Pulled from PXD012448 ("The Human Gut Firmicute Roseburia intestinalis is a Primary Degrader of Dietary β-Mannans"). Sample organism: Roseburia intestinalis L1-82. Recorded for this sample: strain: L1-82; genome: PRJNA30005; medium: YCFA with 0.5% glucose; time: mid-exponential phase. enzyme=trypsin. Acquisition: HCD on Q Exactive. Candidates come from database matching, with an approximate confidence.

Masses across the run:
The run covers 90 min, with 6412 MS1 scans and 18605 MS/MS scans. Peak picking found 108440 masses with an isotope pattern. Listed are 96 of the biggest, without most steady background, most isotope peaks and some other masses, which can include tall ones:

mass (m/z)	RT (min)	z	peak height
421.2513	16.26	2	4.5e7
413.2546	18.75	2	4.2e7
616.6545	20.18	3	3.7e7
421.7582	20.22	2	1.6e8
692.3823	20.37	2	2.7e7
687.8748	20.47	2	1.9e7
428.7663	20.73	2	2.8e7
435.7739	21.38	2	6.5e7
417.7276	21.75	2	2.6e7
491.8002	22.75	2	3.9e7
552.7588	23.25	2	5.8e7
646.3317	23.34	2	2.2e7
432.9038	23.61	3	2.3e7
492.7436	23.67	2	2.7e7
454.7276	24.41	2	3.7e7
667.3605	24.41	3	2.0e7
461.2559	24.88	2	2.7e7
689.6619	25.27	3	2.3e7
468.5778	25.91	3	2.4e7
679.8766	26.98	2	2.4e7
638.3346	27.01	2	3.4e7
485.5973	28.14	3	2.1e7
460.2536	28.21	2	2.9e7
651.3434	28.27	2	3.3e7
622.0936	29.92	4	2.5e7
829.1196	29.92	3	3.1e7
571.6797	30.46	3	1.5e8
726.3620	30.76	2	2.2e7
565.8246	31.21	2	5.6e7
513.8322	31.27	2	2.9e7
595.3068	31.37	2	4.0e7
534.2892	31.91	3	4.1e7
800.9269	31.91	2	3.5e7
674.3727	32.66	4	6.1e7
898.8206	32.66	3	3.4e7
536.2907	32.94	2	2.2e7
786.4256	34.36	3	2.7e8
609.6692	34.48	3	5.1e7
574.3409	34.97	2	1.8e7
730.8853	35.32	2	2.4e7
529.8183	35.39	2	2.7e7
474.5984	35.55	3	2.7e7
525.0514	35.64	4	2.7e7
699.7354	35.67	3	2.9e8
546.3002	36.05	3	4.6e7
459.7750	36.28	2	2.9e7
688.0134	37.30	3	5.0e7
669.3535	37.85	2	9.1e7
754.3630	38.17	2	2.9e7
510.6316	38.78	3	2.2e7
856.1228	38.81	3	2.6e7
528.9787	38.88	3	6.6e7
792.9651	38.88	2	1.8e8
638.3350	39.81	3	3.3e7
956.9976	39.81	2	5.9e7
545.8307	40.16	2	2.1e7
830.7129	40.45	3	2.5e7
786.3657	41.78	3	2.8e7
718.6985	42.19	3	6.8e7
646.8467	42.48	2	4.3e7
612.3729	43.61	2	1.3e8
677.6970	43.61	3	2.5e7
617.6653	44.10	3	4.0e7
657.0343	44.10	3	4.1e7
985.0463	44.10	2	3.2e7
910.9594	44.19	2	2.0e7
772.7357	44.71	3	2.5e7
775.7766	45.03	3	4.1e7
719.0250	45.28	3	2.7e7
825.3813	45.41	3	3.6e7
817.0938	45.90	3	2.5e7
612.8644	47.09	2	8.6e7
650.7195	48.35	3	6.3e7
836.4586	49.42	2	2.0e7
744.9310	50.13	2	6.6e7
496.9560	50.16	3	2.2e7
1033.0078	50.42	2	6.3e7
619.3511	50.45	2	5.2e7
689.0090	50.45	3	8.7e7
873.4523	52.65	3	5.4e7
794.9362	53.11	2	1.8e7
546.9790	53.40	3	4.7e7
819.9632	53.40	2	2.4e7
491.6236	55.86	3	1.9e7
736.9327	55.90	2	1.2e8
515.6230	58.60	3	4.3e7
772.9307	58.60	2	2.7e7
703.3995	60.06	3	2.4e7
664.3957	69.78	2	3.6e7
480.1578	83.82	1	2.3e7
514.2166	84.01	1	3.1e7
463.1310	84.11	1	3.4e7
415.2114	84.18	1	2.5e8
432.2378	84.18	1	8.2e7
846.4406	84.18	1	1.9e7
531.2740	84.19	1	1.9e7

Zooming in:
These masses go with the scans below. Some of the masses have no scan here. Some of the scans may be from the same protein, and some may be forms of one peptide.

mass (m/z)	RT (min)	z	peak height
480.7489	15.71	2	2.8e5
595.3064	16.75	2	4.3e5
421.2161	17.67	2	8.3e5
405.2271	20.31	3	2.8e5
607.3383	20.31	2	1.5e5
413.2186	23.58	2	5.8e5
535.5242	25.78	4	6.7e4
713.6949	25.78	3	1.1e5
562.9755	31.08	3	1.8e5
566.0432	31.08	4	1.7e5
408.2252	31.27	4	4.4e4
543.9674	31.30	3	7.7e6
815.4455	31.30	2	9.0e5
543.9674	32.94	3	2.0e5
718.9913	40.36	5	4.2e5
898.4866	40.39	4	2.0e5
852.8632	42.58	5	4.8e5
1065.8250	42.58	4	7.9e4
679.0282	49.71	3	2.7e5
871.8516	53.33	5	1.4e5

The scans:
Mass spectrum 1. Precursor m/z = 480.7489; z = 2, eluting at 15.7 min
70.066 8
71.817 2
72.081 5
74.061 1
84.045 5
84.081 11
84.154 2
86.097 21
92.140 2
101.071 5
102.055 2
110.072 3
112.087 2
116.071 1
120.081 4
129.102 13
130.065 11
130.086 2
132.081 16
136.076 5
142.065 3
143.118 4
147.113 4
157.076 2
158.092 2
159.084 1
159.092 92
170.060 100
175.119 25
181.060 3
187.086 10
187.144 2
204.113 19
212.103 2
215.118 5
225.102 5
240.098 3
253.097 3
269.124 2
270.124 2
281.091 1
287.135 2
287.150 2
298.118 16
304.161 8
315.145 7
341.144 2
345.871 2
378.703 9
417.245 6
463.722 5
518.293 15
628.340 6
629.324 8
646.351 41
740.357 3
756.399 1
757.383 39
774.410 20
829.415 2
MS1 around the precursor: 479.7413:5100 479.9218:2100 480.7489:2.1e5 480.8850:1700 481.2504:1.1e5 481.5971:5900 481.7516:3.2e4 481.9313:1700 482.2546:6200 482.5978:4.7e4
Peaks accounted for: y1 175.119; y2 304.161; y3 417.245; y4 518.293; y5 646.351; y6 774.410; b2 315.145; y1-NH3 158.092; y2-NH3 287.135; y5-H2O 628.340; y5-NH3 629.324; y6-H2O 756.399; y6-NH3 757.383; y6-H2O++ 378.703; b2-NH3 298.118; a2 287.150; immonium T 74.061; immonium E-H2O 84.045; immonium L/I 86.097; immonium Q 101.071; immonium E 102.055; immonium R-NH3 112.087; immonium W 159.092
Leading candidate: WQQTIER
Assignment confidence: 99%

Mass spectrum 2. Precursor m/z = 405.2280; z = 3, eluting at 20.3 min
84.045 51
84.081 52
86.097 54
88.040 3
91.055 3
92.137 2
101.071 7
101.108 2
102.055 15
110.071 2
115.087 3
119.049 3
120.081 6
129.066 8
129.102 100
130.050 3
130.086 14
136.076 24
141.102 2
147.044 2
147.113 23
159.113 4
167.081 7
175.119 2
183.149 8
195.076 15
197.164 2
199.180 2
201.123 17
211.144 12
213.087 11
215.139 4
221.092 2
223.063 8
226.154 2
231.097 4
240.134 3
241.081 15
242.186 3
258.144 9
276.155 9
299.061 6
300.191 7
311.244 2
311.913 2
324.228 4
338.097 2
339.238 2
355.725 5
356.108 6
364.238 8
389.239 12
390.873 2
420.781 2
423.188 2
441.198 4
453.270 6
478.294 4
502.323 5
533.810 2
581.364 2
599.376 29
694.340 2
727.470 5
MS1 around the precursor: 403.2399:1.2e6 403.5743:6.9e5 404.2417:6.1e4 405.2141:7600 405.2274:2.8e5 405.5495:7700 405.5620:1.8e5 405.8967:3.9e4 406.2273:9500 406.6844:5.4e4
Peaks accounted for: y1 147.113; y2 276.155; y3 389.239; y4 502.323; y5 599.376; y5++ 300.191; y6 727.470; y6++ 364.238; y7++ 420.781; y8++ 478.294; y1-H2O 129.102; y1-NH3 130.086; y2-H2O 258.144; y5-H2O 581.364; y6-NH3++ 355.725; y9-H2O++ 533.810; b2-H2O 241.081; b3-H2O 356.108; b6-H2O 694.340; a1 102.055; a2 231.097; PLL internal 324.228; IKP internal 339.238; PLLE internal 453.270; immonium E-H2O 84.045; immonium K-NH3 84.081; immonium L/I 86.097; immonium D 88.040; immonium K 101.108
Leading candidate: EEDIKPLLEK
Assignment confidence: 99%

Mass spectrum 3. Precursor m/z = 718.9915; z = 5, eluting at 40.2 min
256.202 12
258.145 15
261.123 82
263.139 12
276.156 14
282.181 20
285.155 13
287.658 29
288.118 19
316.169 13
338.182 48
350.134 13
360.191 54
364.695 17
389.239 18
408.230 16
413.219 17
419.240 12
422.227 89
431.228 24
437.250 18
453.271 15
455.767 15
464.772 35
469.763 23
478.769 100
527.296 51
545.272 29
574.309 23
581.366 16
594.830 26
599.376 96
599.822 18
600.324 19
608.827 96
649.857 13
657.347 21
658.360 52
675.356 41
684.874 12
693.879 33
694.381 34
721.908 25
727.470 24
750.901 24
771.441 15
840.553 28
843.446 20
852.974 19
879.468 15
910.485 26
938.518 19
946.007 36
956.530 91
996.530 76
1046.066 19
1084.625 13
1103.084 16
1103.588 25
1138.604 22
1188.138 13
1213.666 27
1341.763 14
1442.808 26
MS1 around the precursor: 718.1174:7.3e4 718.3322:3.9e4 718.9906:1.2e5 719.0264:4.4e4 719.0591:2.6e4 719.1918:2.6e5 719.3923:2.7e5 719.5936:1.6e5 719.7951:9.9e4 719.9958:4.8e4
Against scan 2, the neutral mass is about 2377.26 Da heavier. Shared peaks include scan 2's y2, y3, y5 and y6.
Peaks accounted for: y2 276.156; y3 389.239; y5 599.376; y6 727.470; y7 840.553; y9 1084.625; y10 1213.666; y11 1341.763; y12 1442.808; y12++ 721.908; y13++ 771.441; y14++ 852.974; y15++ 910.485; y16++ 946.007; y17++ 996.530; y18++ 1046.066; y19++ 1103.084; y20++ 1138.604; y21++ 1188.138; b3 338.182; b4 437.250; b5 574.309; b5++ 287.658; b6 675.356; b7+++ 258.145; b8 843.446; b8++ 422.227; b9 956.530; b9++ 478.769; b10++ 527.296; b11++ 608.827; b12++ 658.360; b13++ 693.879; b14++ 750.901; y5-H2O 581.366; b4-H2O 419.240; b6-H2O 657.347; b8-H2O++ 413.219; b9-H2O 938.518; b9-H2O++ 469.763; b11-H2O++ 599.822; b13-H2O++ 684.874; PY internal 261.123; YV internal 263.139; PAI internal 282.181; VAN internal 285.155; TAD internal 288.118; ADY internal 350.134; PYV internal 360.191; PYVA internal 431.228; PLLE internal 453.271; PYVAN internal 545.272; b11-H2O++ isotope 600.324; b13++ isotope 694.381; y19++ isotope 1103.588
Leading candidate: HVTVHTPAIPYVANVTADYVTKEEDIKPLLEK
Assignment confidence: 99%

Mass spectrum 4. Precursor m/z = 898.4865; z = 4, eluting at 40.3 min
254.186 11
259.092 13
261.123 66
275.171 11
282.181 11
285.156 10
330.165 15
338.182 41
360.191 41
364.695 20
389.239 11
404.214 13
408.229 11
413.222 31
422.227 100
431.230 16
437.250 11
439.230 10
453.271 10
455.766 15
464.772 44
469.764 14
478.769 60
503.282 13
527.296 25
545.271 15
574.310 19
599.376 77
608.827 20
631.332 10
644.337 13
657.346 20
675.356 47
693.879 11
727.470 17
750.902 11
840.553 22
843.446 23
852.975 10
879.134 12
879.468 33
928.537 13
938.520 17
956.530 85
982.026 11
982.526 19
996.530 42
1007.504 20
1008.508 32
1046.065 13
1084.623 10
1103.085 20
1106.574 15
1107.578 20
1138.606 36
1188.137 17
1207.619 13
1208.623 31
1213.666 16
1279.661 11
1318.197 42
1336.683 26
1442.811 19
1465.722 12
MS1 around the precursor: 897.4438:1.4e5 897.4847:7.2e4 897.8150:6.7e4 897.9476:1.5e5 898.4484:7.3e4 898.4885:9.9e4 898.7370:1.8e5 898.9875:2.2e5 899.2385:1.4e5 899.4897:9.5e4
Same neutral mass as scan 3, at another charge and at about the same time. Recurring here: that scan's y10, y12, y14++, y17++, y18++, y19++, y20++ and y21++.
Peaks accounted for: y3 389.239; y5 599.376; y6 727.470; y7 840.553; y9 1084.623; y10 1213.666; y12 1442.811; y14++ 852.975; y17++ 996.530; y18++ 1046.065; y19++ 1103.085; y20++ 1138.606; y21++ 1188.137; y23++ 1318.197; y23+++ 879.134; b3 338.182; b4 437.250; b5 574.310; b6 675.356; b8 843.446; b8++ 422.227; b9 956.530; b9++ 478.769; b10++ 527.296; b11++ 608.827; b13++ 693.879; b14++ 750.902; b6-H2O 657.346; b8-H2O++ 413.222; b9-H2O 938.520; b9-H2O++ 469.764; a9 928.537; EE internal 259.092; PY internal 261.123; PAI internal 282.181; VAN internal 285.156; PYV internal 360.191; PYVA internal 431.230; TVHT internal 439.230; PLLE internal 453.271; PYVAN internal 545.271; PYVANV internal 644.337; y23+++ isotope 879.468
Leading candidate: HVTVHTPAIPYVANVTADYVTKEEDIKPLLEK
Assignment confidence: 99%
Likely also present: SLEEGATVEFEVVEGAK/2 at m/z 897.44, with y3 275.171; b3 330.165; y4 404.214; y5 503.282; y9 1007.504; y10 1106.574; y11 1207.619

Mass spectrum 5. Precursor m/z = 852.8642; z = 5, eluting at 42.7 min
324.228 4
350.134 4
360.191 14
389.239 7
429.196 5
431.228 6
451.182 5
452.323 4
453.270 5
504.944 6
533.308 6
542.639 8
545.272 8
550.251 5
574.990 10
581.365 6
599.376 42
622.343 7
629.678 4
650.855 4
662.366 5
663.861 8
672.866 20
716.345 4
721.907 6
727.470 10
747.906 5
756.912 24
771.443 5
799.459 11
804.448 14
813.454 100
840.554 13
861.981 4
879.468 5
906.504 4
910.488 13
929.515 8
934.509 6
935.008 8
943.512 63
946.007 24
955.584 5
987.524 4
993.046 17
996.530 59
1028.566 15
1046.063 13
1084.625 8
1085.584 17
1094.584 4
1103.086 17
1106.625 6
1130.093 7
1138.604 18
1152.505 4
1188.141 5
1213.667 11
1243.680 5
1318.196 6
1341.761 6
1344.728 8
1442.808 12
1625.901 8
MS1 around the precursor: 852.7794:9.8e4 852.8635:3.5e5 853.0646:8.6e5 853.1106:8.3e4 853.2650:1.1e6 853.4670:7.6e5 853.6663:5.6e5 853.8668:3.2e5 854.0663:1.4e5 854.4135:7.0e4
Relative to scan 3, the neutral mass is about 669.36 Da heavier. The peaks in common include that scan's y13++, y15++, y16++, y17++, y18++, y19++, y20++ and y21++. Moved by the same mass, divided by the ion's charge: scan 3's b4 to 1106.625 (b10 here), b5 to 1243.680 (b11 here), b5++ to 622.343 (b11++ here), b6 to 1344.728 (b12 here), b8++ to 756.912 (b14++ here).
Peaks accounted for: y3 389.239; y5 599.376; y6 727.470; y7 840.554; y8 955.584; y9 1084.625; y10 1213.667; y11 1341.761; y12 1442.808; y12++ 721.907; y13++ 771.443; y15++ 910.488; y16++ 946.007; y17++ 996.530; y18++ 1046.063; y19++ 1103.086; y20++ 1138.604; y21++ 1188.141; y23++ 1318.196; b4 429.196; b8 906.504; b10 1106.625; b11 1243.680; b11++ 622.343; b12 1344.728; b12++ 672.866; b14++ 756.912; b14+++ 504.944; b15 1625.901; b15++ 813.454; b15+++ 542.639; b16++ 861.981; b16+++ 574.990; b17++ 943.512; b18++ 993.046; b18+++ 662.366; b19++ 1028.566; b20++ 1085.584; y5-H2O 581.365; y17-H2O++ 987.524; y20-NH3++ 1130.093; b12-H2O++ 663.861; b14-H2O++ 747.906; b15-H2O++ 804.448; b17-H2O++ 934.509; PLL internal 324.228; ADY internal 350.134; PYV internal 360.191; PYVA internal 431.228; TADY internal 451.182; IKPL internal 452.323; PLLE internal 453.270; PYVAN internal 545.272; b17-H2O++ isotope 935.008
Leading candidate: LGEELKHVTVHTPAIPYVANVTADYVTKEEDIKPLLEK
Assignment confidence: 99%

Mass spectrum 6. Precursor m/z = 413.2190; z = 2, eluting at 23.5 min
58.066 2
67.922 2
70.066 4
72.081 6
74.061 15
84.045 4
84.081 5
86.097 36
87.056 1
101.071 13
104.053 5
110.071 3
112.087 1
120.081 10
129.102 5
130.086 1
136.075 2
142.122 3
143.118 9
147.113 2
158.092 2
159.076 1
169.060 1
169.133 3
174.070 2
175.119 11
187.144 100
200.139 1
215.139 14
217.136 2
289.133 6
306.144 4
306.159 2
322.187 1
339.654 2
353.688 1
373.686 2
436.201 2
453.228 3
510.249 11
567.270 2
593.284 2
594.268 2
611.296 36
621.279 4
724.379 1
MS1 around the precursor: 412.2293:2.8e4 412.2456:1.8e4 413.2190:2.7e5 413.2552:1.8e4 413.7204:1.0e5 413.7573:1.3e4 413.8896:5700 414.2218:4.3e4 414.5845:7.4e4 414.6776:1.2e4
Peaks accounted for: y1 175.119; y2 306.159; y3 453.228; y4 510.249; y5 611.296; y6 724.379; b2 215.139; y1-NH3 158.092; y2-NH3 289.133; y3-NH3 436.201; y5-H2O 593.284; y5-NH3 594.268; y6-H2O++ 353.688; a1 74.061; a2 187.144; TG internal 159.076; TGF internal 306.144; immonium L/I 86.097; immonium M 104.053; immonium R-NH3 112.087; immonium F 120.081
Leading candidate: TLTGFMR
Assignment confidence: 99%

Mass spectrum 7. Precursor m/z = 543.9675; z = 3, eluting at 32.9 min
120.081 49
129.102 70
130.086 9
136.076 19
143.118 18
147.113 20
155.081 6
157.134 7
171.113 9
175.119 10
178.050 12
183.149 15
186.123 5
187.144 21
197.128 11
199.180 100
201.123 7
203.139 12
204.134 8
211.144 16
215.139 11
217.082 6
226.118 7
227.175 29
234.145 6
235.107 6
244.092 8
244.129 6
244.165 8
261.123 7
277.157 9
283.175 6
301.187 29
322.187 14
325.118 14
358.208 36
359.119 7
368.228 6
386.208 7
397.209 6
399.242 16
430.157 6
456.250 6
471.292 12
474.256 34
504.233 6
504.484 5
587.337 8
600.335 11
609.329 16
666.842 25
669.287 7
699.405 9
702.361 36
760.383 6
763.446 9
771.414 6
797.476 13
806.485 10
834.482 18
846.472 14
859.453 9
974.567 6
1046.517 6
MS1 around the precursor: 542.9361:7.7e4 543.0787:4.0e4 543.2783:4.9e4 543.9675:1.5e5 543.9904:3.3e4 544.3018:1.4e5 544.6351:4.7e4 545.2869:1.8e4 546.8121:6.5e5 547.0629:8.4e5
Peaks accounted for: y1 147.113; y2 204.134; y3 301.187; y4 358.208; y5 471.292; y6 600.335; y7 699.405; y8 846.472; y9 974.567; y12++ 609.329; y13++ 666.842; y14++ 702.361; b2 227.175; y1-H2O 129.102; y1-NH3 130.086; y2-H2O 186.123; y3-H2O 283.175; a2 199.180; GP internal 155.081; ADG internal 244.092; DK internal 244.129; DGAD internal 359.119; EIGP internal 397.209; immonium F 120.081
Leading candidate: LIADGADKFVEIGPGK
Assignment confidence: 99%
Likely also present: GIERPPLAPLIPTEK/3 at m/z 544.32, with b2 171.113; y4 474.256; y5 587.337; b7 763.446; y7 797.476; b8 834.482

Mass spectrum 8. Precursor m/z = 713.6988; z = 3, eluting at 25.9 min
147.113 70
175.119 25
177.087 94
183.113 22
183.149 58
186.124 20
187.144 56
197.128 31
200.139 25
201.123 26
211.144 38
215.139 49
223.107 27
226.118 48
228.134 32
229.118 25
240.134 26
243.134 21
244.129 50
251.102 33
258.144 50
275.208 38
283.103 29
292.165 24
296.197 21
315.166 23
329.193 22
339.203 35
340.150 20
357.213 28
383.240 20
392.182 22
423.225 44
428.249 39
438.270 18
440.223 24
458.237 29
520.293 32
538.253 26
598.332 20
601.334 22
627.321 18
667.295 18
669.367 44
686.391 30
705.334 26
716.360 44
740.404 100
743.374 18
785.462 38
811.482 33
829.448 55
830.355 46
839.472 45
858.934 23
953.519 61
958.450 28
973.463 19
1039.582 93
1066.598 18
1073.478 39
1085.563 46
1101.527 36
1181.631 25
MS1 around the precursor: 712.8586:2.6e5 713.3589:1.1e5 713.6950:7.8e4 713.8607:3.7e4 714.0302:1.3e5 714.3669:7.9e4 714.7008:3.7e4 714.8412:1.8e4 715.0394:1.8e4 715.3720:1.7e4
Peaks accounted for: y1 147.113; y3 423.225; y4 538.253; y5 667.295; y6 830.355; y7 958.450; y8 1073.478; b2 228.134; b5 598.332; b6 669.367; b7 740.404; b8 839.472; b9 953.519; b10 1066.598; b11 1181.631; b15++ 858.934; y2-H2O 258.144; a2 200.139; a8 811.482; IDK internal 357.213
Leading candidate: INRDVAAVNIDKYEDFEK
Assignment confidence: 99%

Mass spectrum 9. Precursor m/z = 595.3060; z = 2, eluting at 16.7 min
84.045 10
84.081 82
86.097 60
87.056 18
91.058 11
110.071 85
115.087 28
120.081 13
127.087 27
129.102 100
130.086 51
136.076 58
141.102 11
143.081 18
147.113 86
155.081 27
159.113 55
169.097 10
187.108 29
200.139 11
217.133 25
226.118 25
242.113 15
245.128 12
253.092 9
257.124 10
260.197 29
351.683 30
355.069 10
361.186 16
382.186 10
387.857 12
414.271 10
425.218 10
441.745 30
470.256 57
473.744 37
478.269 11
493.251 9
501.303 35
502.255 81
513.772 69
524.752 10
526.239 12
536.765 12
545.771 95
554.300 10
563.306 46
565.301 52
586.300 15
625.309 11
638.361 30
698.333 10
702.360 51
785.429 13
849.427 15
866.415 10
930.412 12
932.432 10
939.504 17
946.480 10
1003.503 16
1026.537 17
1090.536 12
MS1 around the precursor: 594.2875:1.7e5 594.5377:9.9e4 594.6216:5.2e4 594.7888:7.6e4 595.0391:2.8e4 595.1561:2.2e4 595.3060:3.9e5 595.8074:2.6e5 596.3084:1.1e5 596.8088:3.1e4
Peaks accounted for: y1 147.113; y2 260.197; y4 478.269; y5 565.301; y6 702.360; y6++ 351.683; y7 849.427; y7++ 425.218; y8 946.480; y8++ 473.744; y9 1003.503; y9++ 502.255; y10 1090.536; y10++ 545.771; b2 187.108; b6 625.309; b9 930.412; y1-H2O 129.102; y1-NH3 130.086; y4-CH4SO 414.271; y5-CH4SO 501.303; y6-CH4SO 638.361; y7-CH4SO 785.429; y8-CH4SO++ 441.745; y9-CH4SO 939.504; y9-CH4SO++ 470.256; y9-H2O++ 493.251; y10-CH4SO 1026.537; y10-CH4SO++ 513.772; y10-H2O++ 536.765; b2-H2O 169.097; b3-H2O 226.118; b9-CH4SO 866.415; a2 159.113; precursor-CH4SO++ 563.306; precursor-H2O++ 586.300; GP-CO internal 127.087; GP internal 155.081; PF-CO internal 217.133; SGP internal 242.113; PF internal 245.128; PFH internal 382.186; immonium K-NH3 84.081; immonium L/I 86.097; immonium H 110.071; immonium F 120.081
Leading candidate: VSGPFHSAM[Oxidation]LK
Assignment confidence: 99%

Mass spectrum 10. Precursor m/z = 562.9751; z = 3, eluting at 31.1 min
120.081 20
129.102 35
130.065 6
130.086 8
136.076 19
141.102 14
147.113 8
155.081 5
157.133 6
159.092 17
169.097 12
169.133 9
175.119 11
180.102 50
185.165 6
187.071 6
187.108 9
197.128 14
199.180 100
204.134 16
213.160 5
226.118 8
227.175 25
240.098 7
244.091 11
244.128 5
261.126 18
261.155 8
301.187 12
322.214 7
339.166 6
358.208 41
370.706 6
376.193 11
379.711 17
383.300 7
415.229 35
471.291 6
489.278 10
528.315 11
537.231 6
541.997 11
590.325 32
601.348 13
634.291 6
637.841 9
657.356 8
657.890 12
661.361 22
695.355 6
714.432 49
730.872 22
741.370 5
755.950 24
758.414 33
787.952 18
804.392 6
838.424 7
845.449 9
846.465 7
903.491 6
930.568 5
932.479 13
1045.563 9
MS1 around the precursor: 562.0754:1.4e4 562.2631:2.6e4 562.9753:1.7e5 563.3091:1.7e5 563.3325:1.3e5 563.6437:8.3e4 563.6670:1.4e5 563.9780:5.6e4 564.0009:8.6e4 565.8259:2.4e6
Peaks accounted for: y1 147.113; y2 204.134; y3 301.187; y4 358.208; y5 471.291; y6 657.356; y8 903.491; y12++ 637.841; y13++ 695.355; y14++ 730.872; b2 227.175; y1-H2O 129.102; y1-NH3 130.086; y2-NH3 187.108; a2 199.180; ADG internal 244.091; immonium F 120.081
Leading candidate: LIADGADKFVE[Carbamidomethyl]IGPGK
Assignment confidence: 45%
Other candidates: LIADGADKFVEIGPGK[Carbamidomethyl] 15%; LIADGADK[Carbamidomethyl]FVEIGPGK 5%

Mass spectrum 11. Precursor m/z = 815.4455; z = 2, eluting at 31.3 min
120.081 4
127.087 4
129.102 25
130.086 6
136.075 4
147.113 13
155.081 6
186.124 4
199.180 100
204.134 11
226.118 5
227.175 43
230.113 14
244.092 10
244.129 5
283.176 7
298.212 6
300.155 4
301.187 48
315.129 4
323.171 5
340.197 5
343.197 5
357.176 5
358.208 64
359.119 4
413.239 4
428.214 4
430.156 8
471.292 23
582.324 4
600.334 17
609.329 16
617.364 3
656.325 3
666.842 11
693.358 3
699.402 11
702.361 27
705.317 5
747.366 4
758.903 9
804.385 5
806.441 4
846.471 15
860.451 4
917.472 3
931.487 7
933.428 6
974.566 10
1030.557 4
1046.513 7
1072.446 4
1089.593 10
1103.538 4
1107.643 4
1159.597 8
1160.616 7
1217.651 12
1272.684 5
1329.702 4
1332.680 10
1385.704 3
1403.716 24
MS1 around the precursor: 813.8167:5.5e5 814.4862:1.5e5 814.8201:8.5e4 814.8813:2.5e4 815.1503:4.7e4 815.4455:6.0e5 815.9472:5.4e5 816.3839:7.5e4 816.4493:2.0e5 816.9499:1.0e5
Same neutral mass as scan 7, at another charge, but 2 min earlier. The peaks in common include scan 7's y5, y6, y7, y8, y9, y12++, y13++ and y14++.
Peaks accounted for: y1 147.113; y2 204.134; y3 301.187; y4 358.208; y5 471.292; y6 600.334; y7 699.402; y8 846.471; y9 974.566; y10 1089.593; y12 1217.651; y12++ 609.329; y13 1332.680; y13++ 666.842; y14 1403.716; y14++ 702.361; y15++ 758.903; b2 227.175; b3 298.212; b4 413.239; b7 656.325; b9 931.487; b10 1030.557; b11 1159.597; b12 1272.684; b13 1329.702; y1-H2O 129.102; y1-NH3 130.086; y2-H2O 186.124; y3-H2O 283.176; y4-H2O 340.197; y6-H2O 582.324; y14-H2O 1385.704; y14-H2O++ 693.358; a2 199.180; precursor-H2O++ 806.441; GP-CO internal 127.087; GP internal 155.081; ADG internal 244.092; DK internal 244.129; IAD internal 300.155; ADGA internal 315.129; IADG internal 357.176; DGAD internal 359.119; immonium F 120.081
Leading candidate: LIADGADKFVEIGPGK
Assignment confidence: 99%

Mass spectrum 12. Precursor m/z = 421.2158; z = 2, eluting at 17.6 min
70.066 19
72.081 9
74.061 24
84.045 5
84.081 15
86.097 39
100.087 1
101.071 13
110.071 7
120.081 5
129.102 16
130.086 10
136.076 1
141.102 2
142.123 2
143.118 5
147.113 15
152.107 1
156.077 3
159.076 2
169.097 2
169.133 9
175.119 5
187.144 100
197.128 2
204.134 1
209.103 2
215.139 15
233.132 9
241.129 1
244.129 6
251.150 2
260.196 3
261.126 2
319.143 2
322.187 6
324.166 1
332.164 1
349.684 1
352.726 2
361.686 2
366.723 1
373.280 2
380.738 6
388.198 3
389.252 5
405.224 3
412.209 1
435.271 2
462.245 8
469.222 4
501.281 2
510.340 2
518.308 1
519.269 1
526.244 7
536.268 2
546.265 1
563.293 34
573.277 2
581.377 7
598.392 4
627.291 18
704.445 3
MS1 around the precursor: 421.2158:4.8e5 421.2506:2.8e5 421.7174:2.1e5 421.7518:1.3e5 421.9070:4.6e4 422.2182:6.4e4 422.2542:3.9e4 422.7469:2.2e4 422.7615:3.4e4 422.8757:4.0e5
Against scan 6, this peptide measures about 15.99 Da heavier. The peaks in common include scan 6's b2 and y1. Shifted by that mass: scan 6's y3 to 469.222, y4 to 526.244, y5 to 627.291.
Peaks accounted for: y1 175.119; y3 469.222; y4 526.244; y5 627.291; b2 215.139; y3-CH4SO 405.224; y4-CH4SO 462.245; y5-CH4SO 563.293; y6-H2O++ 361.686; b2-H2O 197.128; a1 74.061; a2 187.144; precursor-H2O++ 412.209; TG internal 159.076; immonium L/I 86.097; immonium F 120.081
Leading candidate: TLTGFM[Oxidation]R
Assignment confidence: 99%
Likely also present: M[Oxidation]LAHLLK/2 at m/z 421.25, with y1 147.113; y2 260.196; b2 261.126; b3 332.164; y3 373.280; y4 510.340; y5 581.377

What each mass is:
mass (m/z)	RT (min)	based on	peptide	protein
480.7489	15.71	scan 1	WQQTIER	fabD
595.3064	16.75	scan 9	VSGPFHSAM[Oxidation]LK	fabD
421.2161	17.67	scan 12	TLTGFM[Oxidation]R	fabD
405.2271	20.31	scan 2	EEDIKPLLEK	fabD
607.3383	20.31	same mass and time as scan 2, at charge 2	EEDIKPLLEK	fabD
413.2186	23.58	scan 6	TLTGFMR	fabD
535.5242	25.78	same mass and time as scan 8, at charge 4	INRDVAAVNIDKYEDFEK	fabD
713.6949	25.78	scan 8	INRDVAAVNIDKYEDFEK	fabD
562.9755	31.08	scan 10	LIADGADKFVE[Carbamidomethyl]IGPGK (only a guess)	fabD, if the peptide is right
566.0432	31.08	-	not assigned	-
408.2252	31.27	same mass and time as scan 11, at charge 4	LIADGADKFVEIGPGK	fabD
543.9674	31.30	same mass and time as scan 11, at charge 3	LIADGADKFVEIGPGK	fabD
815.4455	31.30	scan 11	LIADGADKFVEIGPGK	fabD
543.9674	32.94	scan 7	LIADGADKFVEIGPGK	fabD
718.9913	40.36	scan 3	HVTVHTPAIPYVANVTADYVTKEEDIKPLLEK	fabD
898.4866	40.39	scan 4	HVTVHTPAIPYVANVTADYVTKEEDIKPLLEK	fabD
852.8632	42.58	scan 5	LGEELKHVTVHTPAIPYVANVTADYVTKEEDIKPLLEK	fabD
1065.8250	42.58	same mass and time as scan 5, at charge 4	LGEELKHVTVHTPAIPYVANVTADYVTKEEDIKPLLEK	fabD
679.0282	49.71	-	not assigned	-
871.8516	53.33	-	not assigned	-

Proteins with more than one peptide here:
- Scans 1, 2, 3, 4, 5, 6, 7, 8, 9, 11 and 12: 8 peptides of Malonyl CoA-acyl carrier protein transacylase (fabD, A0AAQ2U903). These scans cover residues 220-230, 236-273, 281-310 and 312-329 of its 337 residues. Scan 10 may belong here too.